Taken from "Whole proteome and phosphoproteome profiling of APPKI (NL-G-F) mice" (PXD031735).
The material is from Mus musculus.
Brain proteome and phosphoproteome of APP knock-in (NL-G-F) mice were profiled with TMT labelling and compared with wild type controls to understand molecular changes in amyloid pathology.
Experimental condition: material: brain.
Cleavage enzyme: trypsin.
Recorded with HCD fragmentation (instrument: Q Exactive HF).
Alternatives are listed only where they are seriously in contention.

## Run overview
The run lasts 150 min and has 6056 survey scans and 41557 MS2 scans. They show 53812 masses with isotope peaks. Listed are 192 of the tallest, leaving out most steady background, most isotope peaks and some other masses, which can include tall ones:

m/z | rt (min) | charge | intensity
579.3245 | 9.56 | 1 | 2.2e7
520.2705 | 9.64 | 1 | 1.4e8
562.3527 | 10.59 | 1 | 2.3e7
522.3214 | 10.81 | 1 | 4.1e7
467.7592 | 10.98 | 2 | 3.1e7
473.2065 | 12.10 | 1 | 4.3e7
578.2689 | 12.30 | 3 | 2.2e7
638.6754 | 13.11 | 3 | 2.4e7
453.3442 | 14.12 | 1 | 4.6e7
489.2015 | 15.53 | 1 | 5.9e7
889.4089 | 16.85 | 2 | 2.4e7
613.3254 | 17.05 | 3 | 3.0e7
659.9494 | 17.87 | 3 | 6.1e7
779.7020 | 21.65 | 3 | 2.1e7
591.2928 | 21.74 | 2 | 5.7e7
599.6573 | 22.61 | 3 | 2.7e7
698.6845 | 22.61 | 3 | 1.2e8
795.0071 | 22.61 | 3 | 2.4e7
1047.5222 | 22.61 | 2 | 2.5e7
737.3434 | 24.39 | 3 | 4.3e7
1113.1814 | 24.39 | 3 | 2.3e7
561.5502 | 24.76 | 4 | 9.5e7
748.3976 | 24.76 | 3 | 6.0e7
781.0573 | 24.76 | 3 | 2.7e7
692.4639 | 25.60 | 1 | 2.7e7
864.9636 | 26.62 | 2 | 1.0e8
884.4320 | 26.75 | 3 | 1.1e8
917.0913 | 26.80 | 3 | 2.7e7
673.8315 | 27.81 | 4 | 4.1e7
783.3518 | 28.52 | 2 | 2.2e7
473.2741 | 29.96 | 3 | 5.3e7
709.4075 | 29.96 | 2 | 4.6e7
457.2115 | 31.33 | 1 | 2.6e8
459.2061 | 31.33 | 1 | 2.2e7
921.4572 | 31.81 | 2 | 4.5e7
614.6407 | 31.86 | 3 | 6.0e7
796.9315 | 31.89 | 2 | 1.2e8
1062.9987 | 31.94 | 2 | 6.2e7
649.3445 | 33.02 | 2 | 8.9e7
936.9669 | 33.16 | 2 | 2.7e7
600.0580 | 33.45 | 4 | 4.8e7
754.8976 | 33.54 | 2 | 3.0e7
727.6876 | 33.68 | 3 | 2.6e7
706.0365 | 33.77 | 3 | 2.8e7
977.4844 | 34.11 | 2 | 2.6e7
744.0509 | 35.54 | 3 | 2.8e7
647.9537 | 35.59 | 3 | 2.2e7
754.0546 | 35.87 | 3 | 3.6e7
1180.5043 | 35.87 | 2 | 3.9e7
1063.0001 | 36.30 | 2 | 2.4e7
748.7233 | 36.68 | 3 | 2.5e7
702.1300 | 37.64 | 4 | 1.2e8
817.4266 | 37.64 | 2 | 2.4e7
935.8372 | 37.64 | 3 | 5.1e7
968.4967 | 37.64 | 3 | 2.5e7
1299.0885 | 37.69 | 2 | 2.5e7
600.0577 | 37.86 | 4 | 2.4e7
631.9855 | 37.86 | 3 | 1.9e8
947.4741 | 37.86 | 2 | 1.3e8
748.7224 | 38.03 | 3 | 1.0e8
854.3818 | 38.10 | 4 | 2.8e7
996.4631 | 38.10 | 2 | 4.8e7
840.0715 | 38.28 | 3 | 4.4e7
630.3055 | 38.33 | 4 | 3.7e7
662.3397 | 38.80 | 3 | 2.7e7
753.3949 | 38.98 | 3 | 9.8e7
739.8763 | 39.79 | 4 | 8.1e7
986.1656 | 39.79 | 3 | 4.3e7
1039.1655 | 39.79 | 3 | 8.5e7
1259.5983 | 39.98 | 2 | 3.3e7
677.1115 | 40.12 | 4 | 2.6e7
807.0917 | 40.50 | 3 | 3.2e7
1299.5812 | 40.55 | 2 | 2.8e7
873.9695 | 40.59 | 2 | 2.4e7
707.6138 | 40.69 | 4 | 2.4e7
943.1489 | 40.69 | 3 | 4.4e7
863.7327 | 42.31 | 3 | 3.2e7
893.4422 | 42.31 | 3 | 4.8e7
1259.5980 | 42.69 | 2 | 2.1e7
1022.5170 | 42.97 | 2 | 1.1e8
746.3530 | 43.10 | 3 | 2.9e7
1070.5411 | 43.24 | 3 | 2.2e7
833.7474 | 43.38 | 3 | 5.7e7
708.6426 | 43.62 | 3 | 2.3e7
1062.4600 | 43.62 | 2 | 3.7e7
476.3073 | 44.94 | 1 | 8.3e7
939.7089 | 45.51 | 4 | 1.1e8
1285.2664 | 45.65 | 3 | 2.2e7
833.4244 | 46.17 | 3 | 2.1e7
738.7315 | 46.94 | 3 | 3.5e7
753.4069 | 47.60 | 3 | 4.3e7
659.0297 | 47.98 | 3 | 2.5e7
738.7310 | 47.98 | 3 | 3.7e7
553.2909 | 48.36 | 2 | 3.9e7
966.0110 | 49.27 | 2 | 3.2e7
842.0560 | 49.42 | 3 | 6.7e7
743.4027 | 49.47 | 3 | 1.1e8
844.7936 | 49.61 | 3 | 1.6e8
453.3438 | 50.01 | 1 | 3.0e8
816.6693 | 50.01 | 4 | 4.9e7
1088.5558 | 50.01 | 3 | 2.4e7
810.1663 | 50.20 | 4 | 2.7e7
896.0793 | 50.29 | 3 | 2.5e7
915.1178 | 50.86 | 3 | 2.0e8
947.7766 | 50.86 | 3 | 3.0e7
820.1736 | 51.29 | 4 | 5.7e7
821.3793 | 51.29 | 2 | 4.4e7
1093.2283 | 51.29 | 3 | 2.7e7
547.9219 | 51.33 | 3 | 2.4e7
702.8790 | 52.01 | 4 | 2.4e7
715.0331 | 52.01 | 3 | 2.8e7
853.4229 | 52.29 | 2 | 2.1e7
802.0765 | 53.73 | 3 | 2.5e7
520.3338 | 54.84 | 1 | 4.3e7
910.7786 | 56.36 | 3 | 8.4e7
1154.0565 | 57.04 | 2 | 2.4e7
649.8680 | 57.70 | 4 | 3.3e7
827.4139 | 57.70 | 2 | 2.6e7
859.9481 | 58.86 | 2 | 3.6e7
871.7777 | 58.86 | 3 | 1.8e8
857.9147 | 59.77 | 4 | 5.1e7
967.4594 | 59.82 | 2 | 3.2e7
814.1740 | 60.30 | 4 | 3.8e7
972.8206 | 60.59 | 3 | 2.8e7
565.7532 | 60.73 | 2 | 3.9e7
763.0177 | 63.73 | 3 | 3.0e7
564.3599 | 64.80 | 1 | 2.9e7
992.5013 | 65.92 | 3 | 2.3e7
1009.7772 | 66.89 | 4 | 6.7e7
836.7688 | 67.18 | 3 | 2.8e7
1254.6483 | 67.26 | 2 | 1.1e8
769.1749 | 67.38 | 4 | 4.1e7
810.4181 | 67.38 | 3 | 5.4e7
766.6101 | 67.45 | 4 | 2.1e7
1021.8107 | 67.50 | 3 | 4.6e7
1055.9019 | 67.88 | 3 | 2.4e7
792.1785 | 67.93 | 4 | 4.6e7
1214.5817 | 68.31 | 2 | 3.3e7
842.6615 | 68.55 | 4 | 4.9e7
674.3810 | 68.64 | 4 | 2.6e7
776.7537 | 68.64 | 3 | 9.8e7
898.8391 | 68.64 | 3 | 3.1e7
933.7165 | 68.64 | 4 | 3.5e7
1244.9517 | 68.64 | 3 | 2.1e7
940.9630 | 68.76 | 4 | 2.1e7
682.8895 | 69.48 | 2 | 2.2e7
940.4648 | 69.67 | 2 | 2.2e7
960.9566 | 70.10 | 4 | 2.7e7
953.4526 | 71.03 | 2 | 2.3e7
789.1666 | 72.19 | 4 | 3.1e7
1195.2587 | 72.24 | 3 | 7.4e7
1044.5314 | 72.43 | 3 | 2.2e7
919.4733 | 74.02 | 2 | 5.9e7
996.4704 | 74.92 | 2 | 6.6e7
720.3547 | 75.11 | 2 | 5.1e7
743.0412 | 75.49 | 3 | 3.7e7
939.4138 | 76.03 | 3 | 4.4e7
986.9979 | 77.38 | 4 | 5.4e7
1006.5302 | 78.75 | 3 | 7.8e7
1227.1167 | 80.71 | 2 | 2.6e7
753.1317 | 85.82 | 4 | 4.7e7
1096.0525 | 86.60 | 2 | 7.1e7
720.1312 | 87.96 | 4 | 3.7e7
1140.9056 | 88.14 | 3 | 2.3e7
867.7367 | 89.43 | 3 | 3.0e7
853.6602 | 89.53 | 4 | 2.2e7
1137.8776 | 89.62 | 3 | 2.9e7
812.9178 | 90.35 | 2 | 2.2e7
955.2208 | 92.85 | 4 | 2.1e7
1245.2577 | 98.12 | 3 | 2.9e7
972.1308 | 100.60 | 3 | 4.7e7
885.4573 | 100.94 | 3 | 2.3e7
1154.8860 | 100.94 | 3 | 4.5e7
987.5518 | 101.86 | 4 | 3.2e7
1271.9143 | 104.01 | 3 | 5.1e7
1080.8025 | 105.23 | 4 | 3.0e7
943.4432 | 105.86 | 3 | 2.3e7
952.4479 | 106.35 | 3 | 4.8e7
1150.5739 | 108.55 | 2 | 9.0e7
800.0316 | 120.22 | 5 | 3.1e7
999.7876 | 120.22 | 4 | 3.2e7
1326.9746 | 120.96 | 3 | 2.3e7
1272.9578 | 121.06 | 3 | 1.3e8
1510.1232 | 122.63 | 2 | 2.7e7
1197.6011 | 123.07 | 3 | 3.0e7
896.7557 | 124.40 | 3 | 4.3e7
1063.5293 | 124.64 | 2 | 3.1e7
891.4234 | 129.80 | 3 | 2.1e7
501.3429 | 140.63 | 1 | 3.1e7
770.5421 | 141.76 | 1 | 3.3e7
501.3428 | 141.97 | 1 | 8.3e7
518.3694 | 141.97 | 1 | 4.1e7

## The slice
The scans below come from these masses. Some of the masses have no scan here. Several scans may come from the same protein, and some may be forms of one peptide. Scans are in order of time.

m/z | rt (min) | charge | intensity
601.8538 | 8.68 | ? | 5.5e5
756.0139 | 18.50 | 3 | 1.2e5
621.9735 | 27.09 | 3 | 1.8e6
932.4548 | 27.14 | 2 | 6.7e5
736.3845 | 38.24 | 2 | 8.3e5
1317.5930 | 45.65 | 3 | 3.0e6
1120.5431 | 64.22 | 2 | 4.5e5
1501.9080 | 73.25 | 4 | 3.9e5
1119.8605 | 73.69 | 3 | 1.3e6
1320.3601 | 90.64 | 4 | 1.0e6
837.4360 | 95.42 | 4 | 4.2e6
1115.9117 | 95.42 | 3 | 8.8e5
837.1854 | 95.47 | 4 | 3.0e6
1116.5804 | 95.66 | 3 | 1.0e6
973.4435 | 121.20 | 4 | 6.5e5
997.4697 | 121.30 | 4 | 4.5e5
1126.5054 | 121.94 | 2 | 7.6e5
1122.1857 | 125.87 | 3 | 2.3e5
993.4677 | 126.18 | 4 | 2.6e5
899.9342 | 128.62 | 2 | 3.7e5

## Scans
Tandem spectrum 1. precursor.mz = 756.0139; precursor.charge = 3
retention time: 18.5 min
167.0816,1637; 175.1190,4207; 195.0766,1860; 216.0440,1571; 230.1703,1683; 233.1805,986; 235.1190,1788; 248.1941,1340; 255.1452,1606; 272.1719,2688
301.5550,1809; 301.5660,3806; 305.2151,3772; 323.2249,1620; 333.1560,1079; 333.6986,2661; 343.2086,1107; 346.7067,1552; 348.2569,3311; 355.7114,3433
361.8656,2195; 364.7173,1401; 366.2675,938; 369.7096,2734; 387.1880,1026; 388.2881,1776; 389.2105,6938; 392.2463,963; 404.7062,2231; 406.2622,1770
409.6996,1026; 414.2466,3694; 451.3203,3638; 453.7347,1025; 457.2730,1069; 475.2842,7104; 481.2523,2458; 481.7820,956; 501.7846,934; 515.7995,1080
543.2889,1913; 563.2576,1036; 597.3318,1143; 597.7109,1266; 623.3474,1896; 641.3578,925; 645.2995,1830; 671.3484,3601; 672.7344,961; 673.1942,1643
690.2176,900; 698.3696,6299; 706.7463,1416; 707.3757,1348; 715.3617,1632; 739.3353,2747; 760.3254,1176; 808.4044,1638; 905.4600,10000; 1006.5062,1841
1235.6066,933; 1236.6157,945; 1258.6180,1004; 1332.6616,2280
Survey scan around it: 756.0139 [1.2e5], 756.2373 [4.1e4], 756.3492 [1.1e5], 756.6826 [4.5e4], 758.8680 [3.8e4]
Assignments:
ion	m/z
y1	175.1190
y2-NH3	255.1452
y2	272.1719
whole tag	305.2151
y3	343.2086
y7++	404.7062
b1	406.2622
y4	414.2466
b2-H3PO4	475.2842
y5	543.2889
int(PHQEA)	563.2576
y6	671.3484
y13++	715.3617
b4-H3PO4	739.3353
y7	808.4044
y8	905.4600
y9	1006.5062
y11	1235.6066
y11 isotope	1236.6157
y12	1332.6616
Peptide: [TMTpro]-TS[Phospho]PS[Phospho]PPTQTPHQEAAPR 99%
Source protein: Anion exchange protein 2 (Slc4a2, P13808)

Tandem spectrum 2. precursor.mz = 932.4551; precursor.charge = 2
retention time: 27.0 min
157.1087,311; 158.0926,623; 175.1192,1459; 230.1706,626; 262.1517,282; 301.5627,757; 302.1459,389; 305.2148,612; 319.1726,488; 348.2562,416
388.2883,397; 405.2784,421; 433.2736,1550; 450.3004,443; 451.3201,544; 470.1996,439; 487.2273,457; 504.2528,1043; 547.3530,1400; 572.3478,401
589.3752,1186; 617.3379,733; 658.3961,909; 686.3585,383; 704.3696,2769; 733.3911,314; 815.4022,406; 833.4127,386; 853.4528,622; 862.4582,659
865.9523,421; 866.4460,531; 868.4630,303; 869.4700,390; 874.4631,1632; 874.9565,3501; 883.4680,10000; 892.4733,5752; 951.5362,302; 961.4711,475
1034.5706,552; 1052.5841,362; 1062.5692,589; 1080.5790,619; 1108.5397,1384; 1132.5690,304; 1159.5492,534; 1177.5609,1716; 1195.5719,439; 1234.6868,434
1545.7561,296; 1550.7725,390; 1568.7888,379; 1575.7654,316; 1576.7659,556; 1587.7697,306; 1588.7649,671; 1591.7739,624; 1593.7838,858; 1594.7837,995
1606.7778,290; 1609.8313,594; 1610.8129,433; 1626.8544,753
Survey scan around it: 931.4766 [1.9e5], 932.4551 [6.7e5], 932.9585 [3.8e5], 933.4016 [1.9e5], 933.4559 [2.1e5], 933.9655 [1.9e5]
Assignments:
ion	m/z
y1-H2O	157.1087
y1-NH3	158.0926
y1	175.1192
y2	262.1517
y3-NH3	302.1459
whole tag	305.2148
y3	319.1726
a1	405.2784
b1	433.2736
y5-NH3	487.2273
y5	504.2528
b2-NH3	572.3478
b2	589.3752
y6	617.3379
b3-H3PO4	658.3961
y7-H2O	686.3585
y7	704.3696
y8-H2O	815.4022
y8	833.4127
prec-H3PO4++	883.4680
y9	961.4711
b6-H3PO4	1062.5692
y10	1108.5397
y11-H3PO4	1177.5609
Peptide: [TMTpro]-QRS[Phospho]FQESLGQGSR 98%
Source protein: Prickle-like protein 2 (Prickle2, Q80Y24)

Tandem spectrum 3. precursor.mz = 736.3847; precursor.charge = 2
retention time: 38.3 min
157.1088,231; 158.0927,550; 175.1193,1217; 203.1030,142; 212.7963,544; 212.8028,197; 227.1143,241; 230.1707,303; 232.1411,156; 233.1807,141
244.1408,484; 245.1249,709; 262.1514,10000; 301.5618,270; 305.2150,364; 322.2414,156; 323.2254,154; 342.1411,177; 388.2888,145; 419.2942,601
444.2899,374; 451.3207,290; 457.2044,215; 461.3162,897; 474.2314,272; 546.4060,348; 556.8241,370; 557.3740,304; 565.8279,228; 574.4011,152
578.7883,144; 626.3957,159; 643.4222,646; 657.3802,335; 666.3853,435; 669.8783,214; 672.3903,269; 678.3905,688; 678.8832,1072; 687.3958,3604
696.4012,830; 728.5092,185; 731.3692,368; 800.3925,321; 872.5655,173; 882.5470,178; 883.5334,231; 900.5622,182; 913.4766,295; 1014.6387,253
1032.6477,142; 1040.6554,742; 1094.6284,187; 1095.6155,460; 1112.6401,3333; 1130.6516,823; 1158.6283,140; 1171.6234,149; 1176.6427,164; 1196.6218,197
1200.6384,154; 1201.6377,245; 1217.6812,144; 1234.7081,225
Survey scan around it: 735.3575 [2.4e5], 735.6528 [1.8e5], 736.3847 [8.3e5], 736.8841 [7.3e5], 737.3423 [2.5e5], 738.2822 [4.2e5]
Assignments:
ion	m/z
y1-H2O	157.1088
y1-NH3	158.0927
y1	175.1193
y2-H2O	244.1408
y2-NH3	245.1249
y2	262.1514
whole tag	305.2150
y4-NH3	457.2044
b1	461.3162
y4	474.2314
a2	546.4060
b8-H3PO4++	556.8241
b2-NH3	557.3740
b2	574.4011
b3-H3PO4	643.4222
prec-H3PO4++	687.3958
y7	731.3692
y8-H3PO4	800.3925
b6-H3PO4	900.5622
y9-H3PO4	913.4766
b8-H3PO4	1112.6401
Peptide: [TMTpro]-RLS[Phospho]LGSPDSR 95%; [TMTpro]-RLSLGS[Phospho]PDSR 5%
The doubt is over which residue is modified.
Source protein: Probable G-protein coupled receptor 162 (Gpr162, Q3UN16)

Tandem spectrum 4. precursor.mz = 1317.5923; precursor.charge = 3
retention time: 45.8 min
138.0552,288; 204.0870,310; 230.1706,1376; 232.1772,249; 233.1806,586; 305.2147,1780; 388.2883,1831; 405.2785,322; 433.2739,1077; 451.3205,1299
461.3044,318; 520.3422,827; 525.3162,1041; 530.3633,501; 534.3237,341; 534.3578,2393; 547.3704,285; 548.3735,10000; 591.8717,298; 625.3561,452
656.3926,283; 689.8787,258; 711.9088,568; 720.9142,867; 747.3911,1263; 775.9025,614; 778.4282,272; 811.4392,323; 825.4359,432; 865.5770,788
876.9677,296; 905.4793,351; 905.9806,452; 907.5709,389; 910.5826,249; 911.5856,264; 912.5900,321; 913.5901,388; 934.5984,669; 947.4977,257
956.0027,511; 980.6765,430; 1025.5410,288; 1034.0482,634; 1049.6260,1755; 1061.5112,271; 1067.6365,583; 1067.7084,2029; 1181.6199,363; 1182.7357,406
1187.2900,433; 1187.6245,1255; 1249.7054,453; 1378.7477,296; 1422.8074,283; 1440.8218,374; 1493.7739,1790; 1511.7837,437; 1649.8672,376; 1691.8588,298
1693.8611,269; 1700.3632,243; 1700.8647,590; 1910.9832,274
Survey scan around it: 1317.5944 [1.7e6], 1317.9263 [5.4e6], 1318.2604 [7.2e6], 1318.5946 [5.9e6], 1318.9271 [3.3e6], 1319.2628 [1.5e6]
Assignments:
ion	m/z
whole tag	305.2147
y1	451.3205
b7-H2O++	711.9088
b7++	720.9142
b8++	778.4282
b7-H2O	1422.8074
b7	1440.8218
Peptide: [TMTpro]-IMQDTDK[TMTpro]DDNNNDEY[Phospho]DNY[Phospho]DELVAK[TMTpro] selected as M+1 30%
Source protein: Myelin transcription factor 1-like protein (Myt1l, P97500), if the peptide is right

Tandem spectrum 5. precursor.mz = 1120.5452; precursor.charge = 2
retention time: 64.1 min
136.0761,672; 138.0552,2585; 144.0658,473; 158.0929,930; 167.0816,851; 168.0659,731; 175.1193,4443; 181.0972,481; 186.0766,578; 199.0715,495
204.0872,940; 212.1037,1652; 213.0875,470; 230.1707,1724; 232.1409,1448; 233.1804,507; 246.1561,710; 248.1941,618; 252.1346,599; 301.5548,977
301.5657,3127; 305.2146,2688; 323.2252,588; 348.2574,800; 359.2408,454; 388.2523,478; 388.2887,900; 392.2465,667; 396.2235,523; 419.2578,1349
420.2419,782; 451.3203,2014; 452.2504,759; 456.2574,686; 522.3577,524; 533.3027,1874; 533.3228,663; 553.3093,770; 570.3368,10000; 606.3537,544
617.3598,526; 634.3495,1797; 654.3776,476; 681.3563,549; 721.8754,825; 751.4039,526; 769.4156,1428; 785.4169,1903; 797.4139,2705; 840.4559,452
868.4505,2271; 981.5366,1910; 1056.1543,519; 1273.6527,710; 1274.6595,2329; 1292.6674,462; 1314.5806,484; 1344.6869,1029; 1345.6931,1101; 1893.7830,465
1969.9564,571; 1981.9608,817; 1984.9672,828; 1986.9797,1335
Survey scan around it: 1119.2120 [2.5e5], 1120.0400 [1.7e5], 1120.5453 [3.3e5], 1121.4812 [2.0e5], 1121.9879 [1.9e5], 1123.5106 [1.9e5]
Assignments:
ion	m/z
imm. Y	136.0761
y1-NH3	158.0929
y1	175.1193
y2	246.1561
whole tag	305.2146
y3	359.2408
int(PNLA)	396.2235
b1	419.2578
y4-NH3	456.2574
b2	533.3027
y5-NH3	553.3093
y5	570.3368
a3	606.3537
b3	634.3495
a4	769.4156
b4	797.4139
a5	840.4559
b5	868.4505
y12-H3PO4	1273.6527
y12-H3PO4 isotope	1274.6595
y13-H3PO4	1344.6869
y13-H3PO4 isotope	1345.6931
Peptide: [TMTpro]-NNTYAPTATSYT[Phospho]PNLAR selected as M+1 55%; [TMTpro]-NNTYAPT[Phospho]ATSYTPNLAR selected as M+1 15%; [TMTpro]-NNTYAPTATS[Phospho]YTPNLAR selected as M+1 15%; [TMTpro]-NNTYAPTAT[Phospho]SYTPNLAR selected as M+1 15%
The doubt is over which residue is modified.
Source protein: Gamma-aminobutyric acid receptor subunit alpha-1 (Gabra1, P62812)

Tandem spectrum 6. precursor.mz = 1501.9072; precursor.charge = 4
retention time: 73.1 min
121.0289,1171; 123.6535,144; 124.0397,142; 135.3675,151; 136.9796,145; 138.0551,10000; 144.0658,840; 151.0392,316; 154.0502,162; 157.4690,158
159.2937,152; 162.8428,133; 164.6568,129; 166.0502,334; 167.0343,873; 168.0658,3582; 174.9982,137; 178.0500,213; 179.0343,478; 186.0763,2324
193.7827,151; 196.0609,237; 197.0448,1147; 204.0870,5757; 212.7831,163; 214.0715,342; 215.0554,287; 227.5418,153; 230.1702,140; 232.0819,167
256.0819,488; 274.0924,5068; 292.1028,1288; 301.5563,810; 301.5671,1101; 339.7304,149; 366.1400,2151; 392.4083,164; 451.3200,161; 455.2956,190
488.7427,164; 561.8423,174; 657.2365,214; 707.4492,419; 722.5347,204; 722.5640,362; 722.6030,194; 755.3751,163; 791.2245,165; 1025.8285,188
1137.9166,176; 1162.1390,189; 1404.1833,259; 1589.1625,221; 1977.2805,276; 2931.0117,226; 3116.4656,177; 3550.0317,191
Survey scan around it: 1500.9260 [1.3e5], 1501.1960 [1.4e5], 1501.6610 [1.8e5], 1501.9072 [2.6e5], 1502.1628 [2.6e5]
Assignments: none
Peptide: unknown

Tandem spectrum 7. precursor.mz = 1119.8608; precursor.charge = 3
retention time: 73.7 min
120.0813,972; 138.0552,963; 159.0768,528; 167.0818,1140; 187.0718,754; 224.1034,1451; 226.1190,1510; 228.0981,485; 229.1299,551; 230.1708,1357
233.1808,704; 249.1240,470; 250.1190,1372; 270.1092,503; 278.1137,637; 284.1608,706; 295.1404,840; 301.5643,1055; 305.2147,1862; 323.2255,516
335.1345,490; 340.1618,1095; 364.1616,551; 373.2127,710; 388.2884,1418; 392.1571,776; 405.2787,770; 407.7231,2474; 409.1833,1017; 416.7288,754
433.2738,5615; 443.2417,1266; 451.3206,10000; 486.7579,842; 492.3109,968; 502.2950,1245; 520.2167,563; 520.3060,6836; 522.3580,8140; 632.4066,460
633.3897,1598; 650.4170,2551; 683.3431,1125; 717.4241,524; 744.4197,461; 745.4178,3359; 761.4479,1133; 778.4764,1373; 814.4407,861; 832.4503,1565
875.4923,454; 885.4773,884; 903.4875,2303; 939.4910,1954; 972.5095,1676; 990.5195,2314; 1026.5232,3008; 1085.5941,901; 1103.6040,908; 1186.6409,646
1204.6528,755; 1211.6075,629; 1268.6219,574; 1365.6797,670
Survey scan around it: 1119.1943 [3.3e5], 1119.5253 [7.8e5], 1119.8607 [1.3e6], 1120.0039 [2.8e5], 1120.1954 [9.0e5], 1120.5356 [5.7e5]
Assignments:
ion	m/z
imm. F	120.0813
int(SA)	159.0768
int(GE)	187.0718
int(PQ)	226.1190
int(TF)	249.1240
whole tag	305.2147
int(PGGQ)	340.1618
a1	405.2787
b1	433.2738
y1	451.3206
a2	492.3109
b2-H2O	502.2950
b2	520.3060
y2	522.3580
y3-H2O	632.4066
y3-NH3	633.3897
y3	650.4170
y10++	683.3431
a4	717.4241
b4	745.4178
y4-NH3	761.4479
y4	778.4764
b5-H2O	814.4407
b5	832.4503
a6	875.4923
b6-H2O	885.4773
b6	903.4875
y5	939.4910
b7-H2O	972.5095
b7	990.5195
y6	1026.5232
b8-H2O	1085.5941
b8	1103.6040
b9-H2O	1186.6409
b9	1204.6528
y8	1211.6075
y9	1268.6219
y10	1365.6797
Peptide: [+304.2071]-QSPQSASLTFGEGTES[+79.9663]PGGQSC[+58.0055]QQAK[+304.2071] selected as M+1 75%; [+304.2071]-QSPQSASLTFGEGT[+79.9663]ESPGGQSC[+58.0055]QQAK[+304.2071] selected as M+1 15%
The doubt is over which residue is modified.
Source protein: FERM, ARHGEF and pleckstrin domain-containing protein 1 (Farp1, F8VPU2)

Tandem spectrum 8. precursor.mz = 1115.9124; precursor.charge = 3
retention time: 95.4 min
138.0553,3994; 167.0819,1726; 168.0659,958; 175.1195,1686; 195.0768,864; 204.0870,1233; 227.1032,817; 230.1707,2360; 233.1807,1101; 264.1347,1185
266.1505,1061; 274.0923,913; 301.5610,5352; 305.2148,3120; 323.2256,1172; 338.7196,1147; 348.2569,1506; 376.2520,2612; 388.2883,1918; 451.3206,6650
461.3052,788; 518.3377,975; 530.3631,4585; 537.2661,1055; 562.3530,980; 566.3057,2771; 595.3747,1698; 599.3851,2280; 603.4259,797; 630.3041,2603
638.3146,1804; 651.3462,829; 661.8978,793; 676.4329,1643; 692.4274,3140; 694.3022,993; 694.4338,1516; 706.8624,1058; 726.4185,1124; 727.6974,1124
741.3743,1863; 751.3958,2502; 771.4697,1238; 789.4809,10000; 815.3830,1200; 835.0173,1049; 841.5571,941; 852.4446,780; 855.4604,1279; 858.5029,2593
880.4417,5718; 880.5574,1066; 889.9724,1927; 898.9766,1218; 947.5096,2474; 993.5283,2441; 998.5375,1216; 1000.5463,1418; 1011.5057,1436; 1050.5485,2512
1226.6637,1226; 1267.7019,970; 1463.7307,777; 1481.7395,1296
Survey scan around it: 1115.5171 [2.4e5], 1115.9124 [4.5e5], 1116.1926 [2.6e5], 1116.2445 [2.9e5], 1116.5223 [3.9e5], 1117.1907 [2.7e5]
Assignments:
ion	m/z
whole tag	305.2148
a1	348.2569
b1	376.2520
y1	451.3206
int(PK[+304.2071])	530.3631
b2	537.2661
y3	595.3747
b3	638.3146
y4	692.4274
y8-H3PO4++	694.4338
b10++	706.8624
b11-H3PO4++	741.3743
b4	751.3958
y5-H2O	771.4697
y5	789.4809
y11-H3PO4++	835.0173
a5	852.4446
y6-H3PO4	858.5029
b5	880.4417
b6	993.5283
b7	1050.5485
b11-H3PO4	1481.7395
Peptide: [+304.2071]-AC[+58.0055]TLELGPHQS[+79.9663]PALPK[+304.2071]S[+79.9663]PPGSK[+304.2071] 90%
Source protein: FERM, ARHGEF and pleckstrin domain-containing protein 1 (Farp1, F8VPU2)

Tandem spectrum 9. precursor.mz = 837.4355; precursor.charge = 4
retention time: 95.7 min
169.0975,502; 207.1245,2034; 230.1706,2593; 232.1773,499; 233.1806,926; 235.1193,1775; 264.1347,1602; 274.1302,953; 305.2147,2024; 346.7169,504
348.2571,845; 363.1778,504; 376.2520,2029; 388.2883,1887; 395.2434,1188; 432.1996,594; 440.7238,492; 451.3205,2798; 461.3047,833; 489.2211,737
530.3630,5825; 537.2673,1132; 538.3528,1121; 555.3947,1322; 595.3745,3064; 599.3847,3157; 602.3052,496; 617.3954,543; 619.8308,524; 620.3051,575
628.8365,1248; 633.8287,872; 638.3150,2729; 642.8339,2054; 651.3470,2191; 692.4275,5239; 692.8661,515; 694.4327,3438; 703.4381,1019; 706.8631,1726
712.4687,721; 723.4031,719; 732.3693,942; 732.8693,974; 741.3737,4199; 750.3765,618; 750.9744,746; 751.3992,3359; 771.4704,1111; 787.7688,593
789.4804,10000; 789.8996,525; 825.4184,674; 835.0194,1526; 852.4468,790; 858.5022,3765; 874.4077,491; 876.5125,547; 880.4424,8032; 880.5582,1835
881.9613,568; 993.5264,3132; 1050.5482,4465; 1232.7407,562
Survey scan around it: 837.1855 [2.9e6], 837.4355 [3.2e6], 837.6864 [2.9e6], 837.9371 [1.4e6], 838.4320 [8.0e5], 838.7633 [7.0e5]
Assignments:
ion	m/z
int(PA)	169.0975
int(PH-CO)	207.1245
int(PH)	235.1193
whole tag	305.2147
y4++	346.7169
a1	348.2571
int(PHQ)	363.1778
b1	376.2520
y5++	395.2434
y1	451.3205
int(PK[+304.2071])	530.3630
b2	537.2673
y2	538.3528
y3	595.3745
b3-H2O	620.3051
b9-H2O++	633.8287
b3	638.3150
b9++	642.8339
y4	692.4275
y8-H3PO4++	694.4327
b10++	706.8631
a4	723.4031
b11-H3PO4++	741.3737
y9-H3PO4++	750.9744
b4	751.3992
y5-H2O	771.4704
y5	789.4804
b12-H3PO4++	789.8996
b13-H3PO4++	825.4184
y11-H3PO4++	835.0194
a5	852.4468
y6-H3PO4	858.5022
b13++	874.4077
b5	880.4424
b14-H3PO4++	881.9613
b6	993.5264
b7	1050.5482
Peptide: [+304.2071]-AC[+58.0055]TLELGPHQS[+79.9663]PALPK[+304.2071]S[+79.9663]PPGSK[+304.2071] selected as M+1 90%
Source protein: FERM, ARHGEF and pleckstrin domain-containing protein 1 (Farp1, F8VPU2)

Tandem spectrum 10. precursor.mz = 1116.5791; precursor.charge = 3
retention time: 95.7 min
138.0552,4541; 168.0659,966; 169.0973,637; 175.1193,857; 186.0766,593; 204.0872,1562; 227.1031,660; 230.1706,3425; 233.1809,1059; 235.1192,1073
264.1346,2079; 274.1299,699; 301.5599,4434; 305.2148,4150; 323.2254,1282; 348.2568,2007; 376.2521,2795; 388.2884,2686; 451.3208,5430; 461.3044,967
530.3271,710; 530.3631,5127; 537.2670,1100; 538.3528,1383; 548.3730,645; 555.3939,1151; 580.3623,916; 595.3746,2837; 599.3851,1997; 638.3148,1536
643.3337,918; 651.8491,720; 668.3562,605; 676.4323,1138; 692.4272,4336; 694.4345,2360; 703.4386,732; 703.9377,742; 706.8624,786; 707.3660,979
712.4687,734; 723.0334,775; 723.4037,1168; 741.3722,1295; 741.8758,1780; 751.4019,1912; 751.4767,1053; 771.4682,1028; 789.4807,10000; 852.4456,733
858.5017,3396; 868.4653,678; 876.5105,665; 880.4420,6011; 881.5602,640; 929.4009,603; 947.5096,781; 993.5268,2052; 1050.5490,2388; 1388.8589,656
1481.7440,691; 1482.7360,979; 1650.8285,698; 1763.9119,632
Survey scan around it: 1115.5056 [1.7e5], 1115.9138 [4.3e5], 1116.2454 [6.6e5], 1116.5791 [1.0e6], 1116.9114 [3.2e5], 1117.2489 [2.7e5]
Assignments:
ion	m/z
int(PA)	169.0973
int(PH)	235.1192
whole tag	305.2148
a1	348.2568
b1	376.2521
y1	451.3208
int(PK[+304.2071])	530.3631
b2	537.2670
y2	538.3528
y3	595.3746
b3	638.3148
y4	692.4272
y8-H3PO4++	694.4345
b10++	706.8624
b10++ isotope	707.3660
a4	723.4037
b11-H3PO4++	741.3722
b11-H3PO4++ isotope	741.8758
b4	751.4019
y5-H2O	771.4682
y5	789.4807
a5	852.4456
y6-H3PO4	858.5017
b5	880.4420
b6	993.5268
b7	1050.5490
b11-H3PO4	1481.7440
b11-H3PO4 isotope	1482.7360
Peptide: [+304.2071]-AC[+58.0055]TLELGPHQS[+79.9663]PALPK[+304.2071]S[+79.9663]PPGSK[+304.2071] selected as M+2 90%
Source protein: FERM, ARHGEF and pleckstrin domain-containing protein 1 (Farp1, F8VPU2)

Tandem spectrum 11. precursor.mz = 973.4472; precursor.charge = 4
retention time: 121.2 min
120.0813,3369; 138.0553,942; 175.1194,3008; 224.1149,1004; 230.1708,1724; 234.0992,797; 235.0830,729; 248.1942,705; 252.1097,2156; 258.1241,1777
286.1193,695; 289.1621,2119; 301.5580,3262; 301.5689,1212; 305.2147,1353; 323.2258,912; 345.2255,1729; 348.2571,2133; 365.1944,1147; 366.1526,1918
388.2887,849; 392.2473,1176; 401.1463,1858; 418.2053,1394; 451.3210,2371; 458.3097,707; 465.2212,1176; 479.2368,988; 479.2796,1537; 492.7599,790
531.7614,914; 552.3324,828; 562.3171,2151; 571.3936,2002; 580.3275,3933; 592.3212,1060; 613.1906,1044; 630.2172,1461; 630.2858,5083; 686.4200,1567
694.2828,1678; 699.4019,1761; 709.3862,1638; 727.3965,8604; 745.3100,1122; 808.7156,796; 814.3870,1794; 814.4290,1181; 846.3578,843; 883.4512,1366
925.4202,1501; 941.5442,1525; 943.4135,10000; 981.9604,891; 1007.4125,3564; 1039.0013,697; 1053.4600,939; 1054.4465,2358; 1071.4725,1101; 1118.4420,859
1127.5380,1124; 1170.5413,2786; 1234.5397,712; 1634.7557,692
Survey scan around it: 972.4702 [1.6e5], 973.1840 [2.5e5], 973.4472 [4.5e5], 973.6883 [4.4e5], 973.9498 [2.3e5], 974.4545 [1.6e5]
Assignments:
ion	m/z
imm. F	120.0813
y1	175.1194
int(GGH)	252.1097
y2	289.1621
whole tag	305.2147
int(NHL)	365.1944
int(GGHN)	366.1526
b1	392.2473
y3	418.2053
b2	479.2796
a3	552.3324
b3-H2O	562.3171
b3	580.3275
y5-CH4SO	630.2858
y5	694.2828
a4	699.4019
b4-H2O	709.3862
b4	727.3965
y6-CH4SO	745.3100
b5	814.4290
y7-CH4SO	846.3578
b6-H3PO4	883.4512
y8-CH4SO	943.4135
y8	1007.4125
y9-CH4SO	1071.4725
y9-NH3	1118.4420
y10-CH4SO	1170.5413
y10	1234.5397
y15-CH4SO	1634.7557
Peptide: [TMTpro]-SSTFSS[Phospho]FDNDIENHLIGGHNVVQPTDM[Oxidation]EENR selected as M+1 75%; [TMTpro]-SSTFSS[Phospho]FDNDIEN[Deamidated]HLIGGHNVVQPTDM[Oxidation]EENR 5%; [TMTpro]-SSTFSS[Phospho]FDN[Deamidated]DIENHLIGGHNVVQPTDM[Oxidation]EENR 5%
Deamidation and a 13C precursor both add about 1 Da.
Source protein: TBC1 domain family member 1 (Tbc1d1, Q60949)

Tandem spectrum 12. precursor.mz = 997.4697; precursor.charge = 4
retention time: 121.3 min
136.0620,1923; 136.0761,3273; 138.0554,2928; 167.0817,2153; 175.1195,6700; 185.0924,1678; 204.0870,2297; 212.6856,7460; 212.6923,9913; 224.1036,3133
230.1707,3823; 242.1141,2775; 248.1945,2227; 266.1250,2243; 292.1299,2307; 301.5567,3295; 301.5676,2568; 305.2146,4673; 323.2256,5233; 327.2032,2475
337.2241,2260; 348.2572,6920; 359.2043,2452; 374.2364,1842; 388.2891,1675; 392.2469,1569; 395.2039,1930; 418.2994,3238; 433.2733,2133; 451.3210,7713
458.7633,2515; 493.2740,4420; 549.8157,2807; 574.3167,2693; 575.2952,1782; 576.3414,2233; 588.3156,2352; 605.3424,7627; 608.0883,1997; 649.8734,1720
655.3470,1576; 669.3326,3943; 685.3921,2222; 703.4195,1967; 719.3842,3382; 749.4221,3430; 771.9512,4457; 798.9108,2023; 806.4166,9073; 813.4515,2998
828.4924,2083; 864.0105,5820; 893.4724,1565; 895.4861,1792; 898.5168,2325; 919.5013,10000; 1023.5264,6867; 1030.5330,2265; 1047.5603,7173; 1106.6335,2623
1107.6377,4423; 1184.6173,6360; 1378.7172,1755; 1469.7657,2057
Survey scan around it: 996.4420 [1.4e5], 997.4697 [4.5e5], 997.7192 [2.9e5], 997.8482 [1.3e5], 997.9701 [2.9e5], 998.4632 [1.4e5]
Assignments:
ion	m/z
imm. Y	136.0761
y1	175.1195
whole tag	305.2146
y3	395.2039
b6-H3PO4++	458.7633
b3-H3PO4	574.3167
y5-NH3	588.3156
y5	605.3424
b9-H3PO4++	655.3470
y6	719.3842
y7	806.4166
y8	919.5013
y9-NH3	1030.5330
y9	1047.5603
y10	1184.6173
Peptide: [TMTpro]-S[Phospho]AESVRS[Phospho]LLSAQQYQEM[Oxidation]EGNLHQLSNPLGYR selected as M+1 55%; [TMTpro]-SAES[Phospho]VRS[Phospho]LLSAQQYQEM[Oxidation]EGNLHQLSNPLGYR selected as M+1 10%; [TMTpro]-S[Phospho]AES[Phospho]VRSLLSAQQYQEM[Oxidation]EGNLHQLSNPLGYR selected as M+1 10%; [TMTpro]-S[Phospho]AESVRSLLSAQQY[Phospho]QEM[Oxidation]EGNLHQLSNPLGYR selected as M+1 5%
The doubt is over which residue is modified.
Source protein: Prickle-like protein 2 (Prickle2, Q80Y24), if the peptide is right

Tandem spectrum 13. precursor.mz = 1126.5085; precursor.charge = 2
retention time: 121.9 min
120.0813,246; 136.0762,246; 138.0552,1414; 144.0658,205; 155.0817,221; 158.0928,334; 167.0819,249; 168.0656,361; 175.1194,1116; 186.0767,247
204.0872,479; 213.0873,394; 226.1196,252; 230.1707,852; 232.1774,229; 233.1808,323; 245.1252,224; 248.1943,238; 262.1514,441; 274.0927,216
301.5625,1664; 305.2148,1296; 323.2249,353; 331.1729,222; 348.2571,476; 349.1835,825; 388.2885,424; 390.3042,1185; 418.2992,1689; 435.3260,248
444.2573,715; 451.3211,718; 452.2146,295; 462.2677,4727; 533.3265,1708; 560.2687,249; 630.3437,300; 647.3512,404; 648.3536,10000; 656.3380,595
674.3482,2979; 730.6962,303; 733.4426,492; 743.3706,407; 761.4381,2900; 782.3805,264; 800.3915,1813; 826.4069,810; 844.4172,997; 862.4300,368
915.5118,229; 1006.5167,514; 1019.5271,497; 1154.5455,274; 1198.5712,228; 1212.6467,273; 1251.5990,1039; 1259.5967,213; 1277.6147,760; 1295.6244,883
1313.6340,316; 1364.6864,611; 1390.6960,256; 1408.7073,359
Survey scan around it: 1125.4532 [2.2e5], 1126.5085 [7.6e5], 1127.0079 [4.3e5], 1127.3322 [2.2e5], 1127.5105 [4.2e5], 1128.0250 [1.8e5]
Assignments:
ion	m/z
int(PG)	155.0817
y1-NH3	158.0928
y1	175.1194
int(PD)	213.0873
y2-NH3	245.1252
y2	262.1514
whole tag	305.2148
y3-H2O	331.1729
y3	349.1835
a1	390.3042
b1	418.2992
y4-H2O	444.2573
y4	462.2677
b2	533.3265
y5-NH3	560.2687
b3-H2O	630.3437
b3	648.3536
y6-H2O	656.3380
y6	674.3482
a4	733.4426
y7-H3PO4	743.3706
b4	761.4381
y8-H3PO4	844.4172
b6	915.5118
b9-H3PO4	1212.6467
Peptide: [TMTpro]-IDDIPGLS[Phospho]DTS[Phospho]PDLSSR 98%
Source protein: Solute carrier family 12 member 6 (Slc12a6, Q924N4)

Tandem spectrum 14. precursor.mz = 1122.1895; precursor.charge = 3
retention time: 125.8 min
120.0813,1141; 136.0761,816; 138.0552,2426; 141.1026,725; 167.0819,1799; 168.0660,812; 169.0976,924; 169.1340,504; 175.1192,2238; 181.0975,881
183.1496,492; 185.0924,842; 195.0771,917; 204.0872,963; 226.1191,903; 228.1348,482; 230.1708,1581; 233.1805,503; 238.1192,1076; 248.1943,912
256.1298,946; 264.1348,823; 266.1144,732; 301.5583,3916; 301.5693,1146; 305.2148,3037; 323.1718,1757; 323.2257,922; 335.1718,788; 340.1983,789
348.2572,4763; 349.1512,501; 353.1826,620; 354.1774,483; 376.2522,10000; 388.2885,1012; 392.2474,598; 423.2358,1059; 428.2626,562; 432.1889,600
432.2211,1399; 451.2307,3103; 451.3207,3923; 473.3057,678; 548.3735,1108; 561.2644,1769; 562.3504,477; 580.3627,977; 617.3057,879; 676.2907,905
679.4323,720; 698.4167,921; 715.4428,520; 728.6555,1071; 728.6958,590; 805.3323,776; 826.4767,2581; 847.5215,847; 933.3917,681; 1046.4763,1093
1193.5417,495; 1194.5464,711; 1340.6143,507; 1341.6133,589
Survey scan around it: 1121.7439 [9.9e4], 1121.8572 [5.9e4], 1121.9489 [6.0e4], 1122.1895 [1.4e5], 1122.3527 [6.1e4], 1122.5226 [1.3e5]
Assignments:
ion	m/z
imm. F	120.0813
y1	175.1192
int(PSA-H2O)	238.1192
int(PSA)	256.1298
whole tag	305.2148
int(PPQ)	323.1718
a1	348.2572
int(PQQ)	354.1774
b1	376.2522
y4	432.2211
int(PPQQ)	451.2307
b2	473.3057
y5	561.2644
y6	676.2907
b4	698.4167
y7	805.3323
b5	826.4767
y8	933.3917
y9	1046.4763
y10	1193.5417
y10 isotope	1194.5464
y11	1340.6143
y11 isotope	1341.6133
Peptide: [TMTpro]-APPQQPS[Phospho]PATT[Phospho]PSAVQFFLQEDEGAER selected as M+2 60%; [TMTpro]-APPQQPS[Phospho]PATTPS[Phospho]AVQFFLQEDEGAER selected as M+2 15%; [TMTpro]-APPQQPS[Phospho]PAT[Phospho]TPSAVQFFLQEDEGAER selected as M+2 15%
The doubt is over which residue is modified.
Source protein: Anion exchange protein 2 (Slc4a2, P13808)

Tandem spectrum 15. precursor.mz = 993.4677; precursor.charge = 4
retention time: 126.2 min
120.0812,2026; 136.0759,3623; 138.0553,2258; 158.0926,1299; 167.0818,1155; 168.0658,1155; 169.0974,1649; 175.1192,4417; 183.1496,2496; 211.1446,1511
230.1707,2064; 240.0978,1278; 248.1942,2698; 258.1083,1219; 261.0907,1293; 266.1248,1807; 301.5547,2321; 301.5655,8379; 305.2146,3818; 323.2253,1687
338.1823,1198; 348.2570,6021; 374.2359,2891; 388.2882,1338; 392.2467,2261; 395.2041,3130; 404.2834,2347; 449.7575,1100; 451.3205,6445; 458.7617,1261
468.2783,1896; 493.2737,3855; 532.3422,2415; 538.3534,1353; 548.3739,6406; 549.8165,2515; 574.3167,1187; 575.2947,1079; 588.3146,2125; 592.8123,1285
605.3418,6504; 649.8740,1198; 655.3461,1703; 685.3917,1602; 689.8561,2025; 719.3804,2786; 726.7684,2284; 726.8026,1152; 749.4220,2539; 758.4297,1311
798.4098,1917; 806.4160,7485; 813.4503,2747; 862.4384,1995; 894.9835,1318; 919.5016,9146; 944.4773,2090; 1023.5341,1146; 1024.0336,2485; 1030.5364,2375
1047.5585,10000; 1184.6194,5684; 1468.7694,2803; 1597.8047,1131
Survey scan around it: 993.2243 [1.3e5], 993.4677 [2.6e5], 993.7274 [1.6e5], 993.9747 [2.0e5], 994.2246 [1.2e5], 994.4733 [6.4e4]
Assignments:
ion	m/z
imm. Y	136.0759
y1-NH3	158.0926
y1	175.1192
int(PL-CO)	183.1496
int(PL)	211.1446
int(QE-H2O)	240.0978
int(QE)	258.1083
int(EM)	261.0907
int(HQ)	266.1248
whole tag	305.2146
y2	338.1823
y3	395.2041
b6-H3PO4++	458.7617
b3-H3PO4	574.3167
y5-NH3	588.3146
y10++	592.8123
y5	605.3418
b9-H3PO4++	655.3461
y6	719.3804
b12-H3PO4++	798.4098
y7	806.4160
b13-H3PO4++	862.4384
y8	919.5016
y9-NH3	1030.5364
y9	1047.5585
y10	1184.6194
y13	1468.7694
y14	1597.8047
Peptide: [TMTpro]-S[Phospho]AESVRS[Phospho]LLSAQQYQEMEGNLHQLSNPLGYR selected as M+1 40%; [TMTpro]-SAES[Phospho]VRS[Phospho]LLSAQQYQEMEGNLHQLSNPLGYR selected as M+1 35%; [TMTpro]-SAES[Phospho]VRS[Phospho]LLSAQQYQ[Deamidated]EMEGNLHQLSNPLGYR 10%; [TMTpro]-S[Phospho]AES[Phospho]VRSLLSAQQYQEMEGNLHQLSNPLGYR selected as M+1 5%
Source protein: Prickle-like protein 2 (Prickle2, Q80Y24)

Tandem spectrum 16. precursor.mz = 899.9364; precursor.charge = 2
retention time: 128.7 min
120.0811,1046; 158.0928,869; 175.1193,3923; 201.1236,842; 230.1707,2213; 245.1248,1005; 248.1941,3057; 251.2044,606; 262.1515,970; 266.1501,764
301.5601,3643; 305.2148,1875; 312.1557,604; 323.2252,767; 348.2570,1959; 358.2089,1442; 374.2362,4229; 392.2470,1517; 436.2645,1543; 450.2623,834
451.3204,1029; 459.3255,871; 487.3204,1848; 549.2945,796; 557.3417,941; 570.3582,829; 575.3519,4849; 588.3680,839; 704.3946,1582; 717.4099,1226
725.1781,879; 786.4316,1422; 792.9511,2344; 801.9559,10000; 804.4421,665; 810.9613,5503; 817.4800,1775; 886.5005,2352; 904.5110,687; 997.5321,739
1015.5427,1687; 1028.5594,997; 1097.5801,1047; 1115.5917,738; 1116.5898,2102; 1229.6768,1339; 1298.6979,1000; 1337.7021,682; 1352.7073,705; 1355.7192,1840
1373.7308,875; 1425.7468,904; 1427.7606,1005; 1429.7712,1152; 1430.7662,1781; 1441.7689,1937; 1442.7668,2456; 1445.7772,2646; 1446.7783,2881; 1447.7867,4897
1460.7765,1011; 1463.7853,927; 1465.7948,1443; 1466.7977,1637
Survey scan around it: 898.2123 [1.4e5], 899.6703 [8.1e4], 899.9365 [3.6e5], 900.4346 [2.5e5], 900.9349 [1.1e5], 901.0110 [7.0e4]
Assignments:
ion	m/z
y1-NH3	158.0928
y1	175.1193
y2-NH3	245.1248
y2	262.1515
whole tag	305.2148
y3-NH3	358.2089
b2-H3PO4	487.3204
y5-H2O	557.3417
y5	575.3519
b3-H3PO4	588.3680
y6	704.3946
b4-H3PO4	717.4099
y7	817.4800
y8-H3PO4	886.5005
y9-H3PO4	1015.5427
y10-H3PO4	1116.5898
y11-H3PO4	1229.6768
Peptide: [TMTpro]-S[Phospho]LTES[Phospho]LESILSR 98%
Source protein: TBC1 domain family member 1 (Tbc1d1, Q60949)

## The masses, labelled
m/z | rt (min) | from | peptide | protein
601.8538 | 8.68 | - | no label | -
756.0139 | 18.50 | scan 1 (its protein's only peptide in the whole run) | [TMTpro]-TS[Phospho]PS[Phospho]PPTQTPHQEAAPR | Slc4a2 (rests on one peptide)
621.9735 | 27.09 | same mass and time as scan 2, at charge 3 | [TMTpro]-QRS[Phospho]FQESLGQGSR | Prickle2
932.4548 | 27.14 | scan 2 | [TMTpro]-QRS[Phospho]FQESLGQGSR | Prickle2
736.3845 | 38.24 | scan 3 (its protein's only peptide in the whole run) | [TMTpro]-RLS[Phospho]LGSPDSR (site uncertain) | Gpr162 (rests on one peptide)
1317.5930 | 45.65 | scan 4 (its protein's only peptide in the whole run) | [TMTpro]-IMQDTDK[TMTpro]DDNNNDEY[Phospho]DNY[Phospho]DELVAK[TMTpro] selected as M+1 (only a guess) | Myt1l, if the peptide is right (rests on one peptide)
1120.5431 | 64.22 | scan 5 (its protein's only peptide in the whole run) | [TMTpro]-NNTYAPTATSYT[Phospho]PNLAR selected as M+1 (site uncertain) | Gabra1 (rests on one peptide)
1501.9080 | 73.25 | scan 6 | no label | -
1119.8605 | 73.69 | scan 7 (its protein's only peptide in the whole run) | [+304.2071]-QSPQSASLTFGEGTES[+79.9663]PGGQSC[+58.0055]QQAK[+304.2071] selected as M+1 (site uncertain) | Farp1 (rests on one peptide)
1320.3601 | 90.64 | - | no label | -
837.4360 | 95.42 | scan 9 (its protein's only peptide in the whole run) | [+304.2071]-AC[+58.0055]TLELGPHQS[+79.9663]PALPK[+304.2071]S[+79.9663]PPGSK[+304.2071] selected as M+1 | Farp1 (rests on one peptide)
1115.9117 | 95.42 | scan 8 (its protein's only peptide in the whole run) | [+304.2071]-AC[+58.0055]TLELGPHQS[+79.9663]PALPK[+304.2071]S[+79.9663]PPGSK[+304.2071] | Farp1 (rests on one peptide)
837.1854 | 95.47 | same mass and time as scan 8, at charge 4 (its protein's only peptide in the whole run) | [+304.2071]-AC[+58.0055]TLELGPHQS[+79.9663]PALPK[+304.2071]S[+79.9663]PPGSK[+304.2071] | Farp1 (rests on one peptide)
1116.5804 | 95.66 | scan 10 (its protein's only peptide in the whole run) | [+304.2071]-AC[+58.0055]TLELGPHQS[+79.9663]PALPK[+304.2071]S[+79.9663]PPGSK[+304.2071] selected as M+2 | Farp1 (rests on one peptide)
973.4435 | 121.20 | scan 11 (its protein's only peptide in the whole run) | [TMTpro]-SSTFSS[Phospho]FDNDIENHLIGGHNVVQPTDM[Oxidation]EENR selected as M+1 (uncertain) | Tbc1d1 (rests on one peptide)
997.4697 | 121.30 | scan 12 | [TMTpro]-S[Phospho]AESVRS[Phospho]LLSAQQYQEM[Oxidation]EGNLHQLSNPLGYR selected as M+1 (uncertain) | Prickle2, if the peptide is right
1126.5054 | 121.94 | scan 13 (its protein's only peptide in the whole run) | [TMTpro]-IDDIPGLS[Phospho]DTS[Phospho]PDLSSR | Slc12a6 (rests on one peptide)
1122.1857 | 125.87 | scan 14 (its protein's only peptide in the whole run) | [TMTpro]-APPQQPS[Phospho]PATT[Phospho]PSAVQFFLQEDEGAER selected as M+2 (site uncertain) | Slc4a2 (rests on one peptide)
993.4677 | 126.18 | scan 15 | [TMTpro]-S[Phospho]AESVRS[Phospho]LLSAQQYQEMEGNLHQLSNPLGYR selected as M+1 (modification uncertain) | Prickle2
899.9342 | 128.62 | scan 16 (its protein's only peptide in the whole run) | [TMTpro]-S[Phospho]LTES[Phospho]LESILSR | Tbc1d1 (rests on one peptide)

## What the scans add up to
- Scans 1 and 14: 2 peptides of Anion exchange protein 2 (Slc4a2, P13808). These scans cover residues 138-164 and 169-185 of its 1237 residues.
- Scans 2 and 15: 2 peptides of Prickle-like protein 2 (Prickle2, Q80Y24). These scans cover residues 602-632 and 730-742 of its 845 residues. Scan 12 may belong here too.
- Scans 7, 8, 9 and 10: 2 peptides of FERM, ARHGEF and pleckstrin domain-containing protein 1 (Farp1, F8VPU2). These scans cover residues 388-413 and 417-438 of its 1048 residues.
- Scans 11 and 16: 2 peptides of TBC1 domain family member 1 (Tbc1d1, Q60949). These scans cover residues 251-281 and 497-508 of its 1255 residues.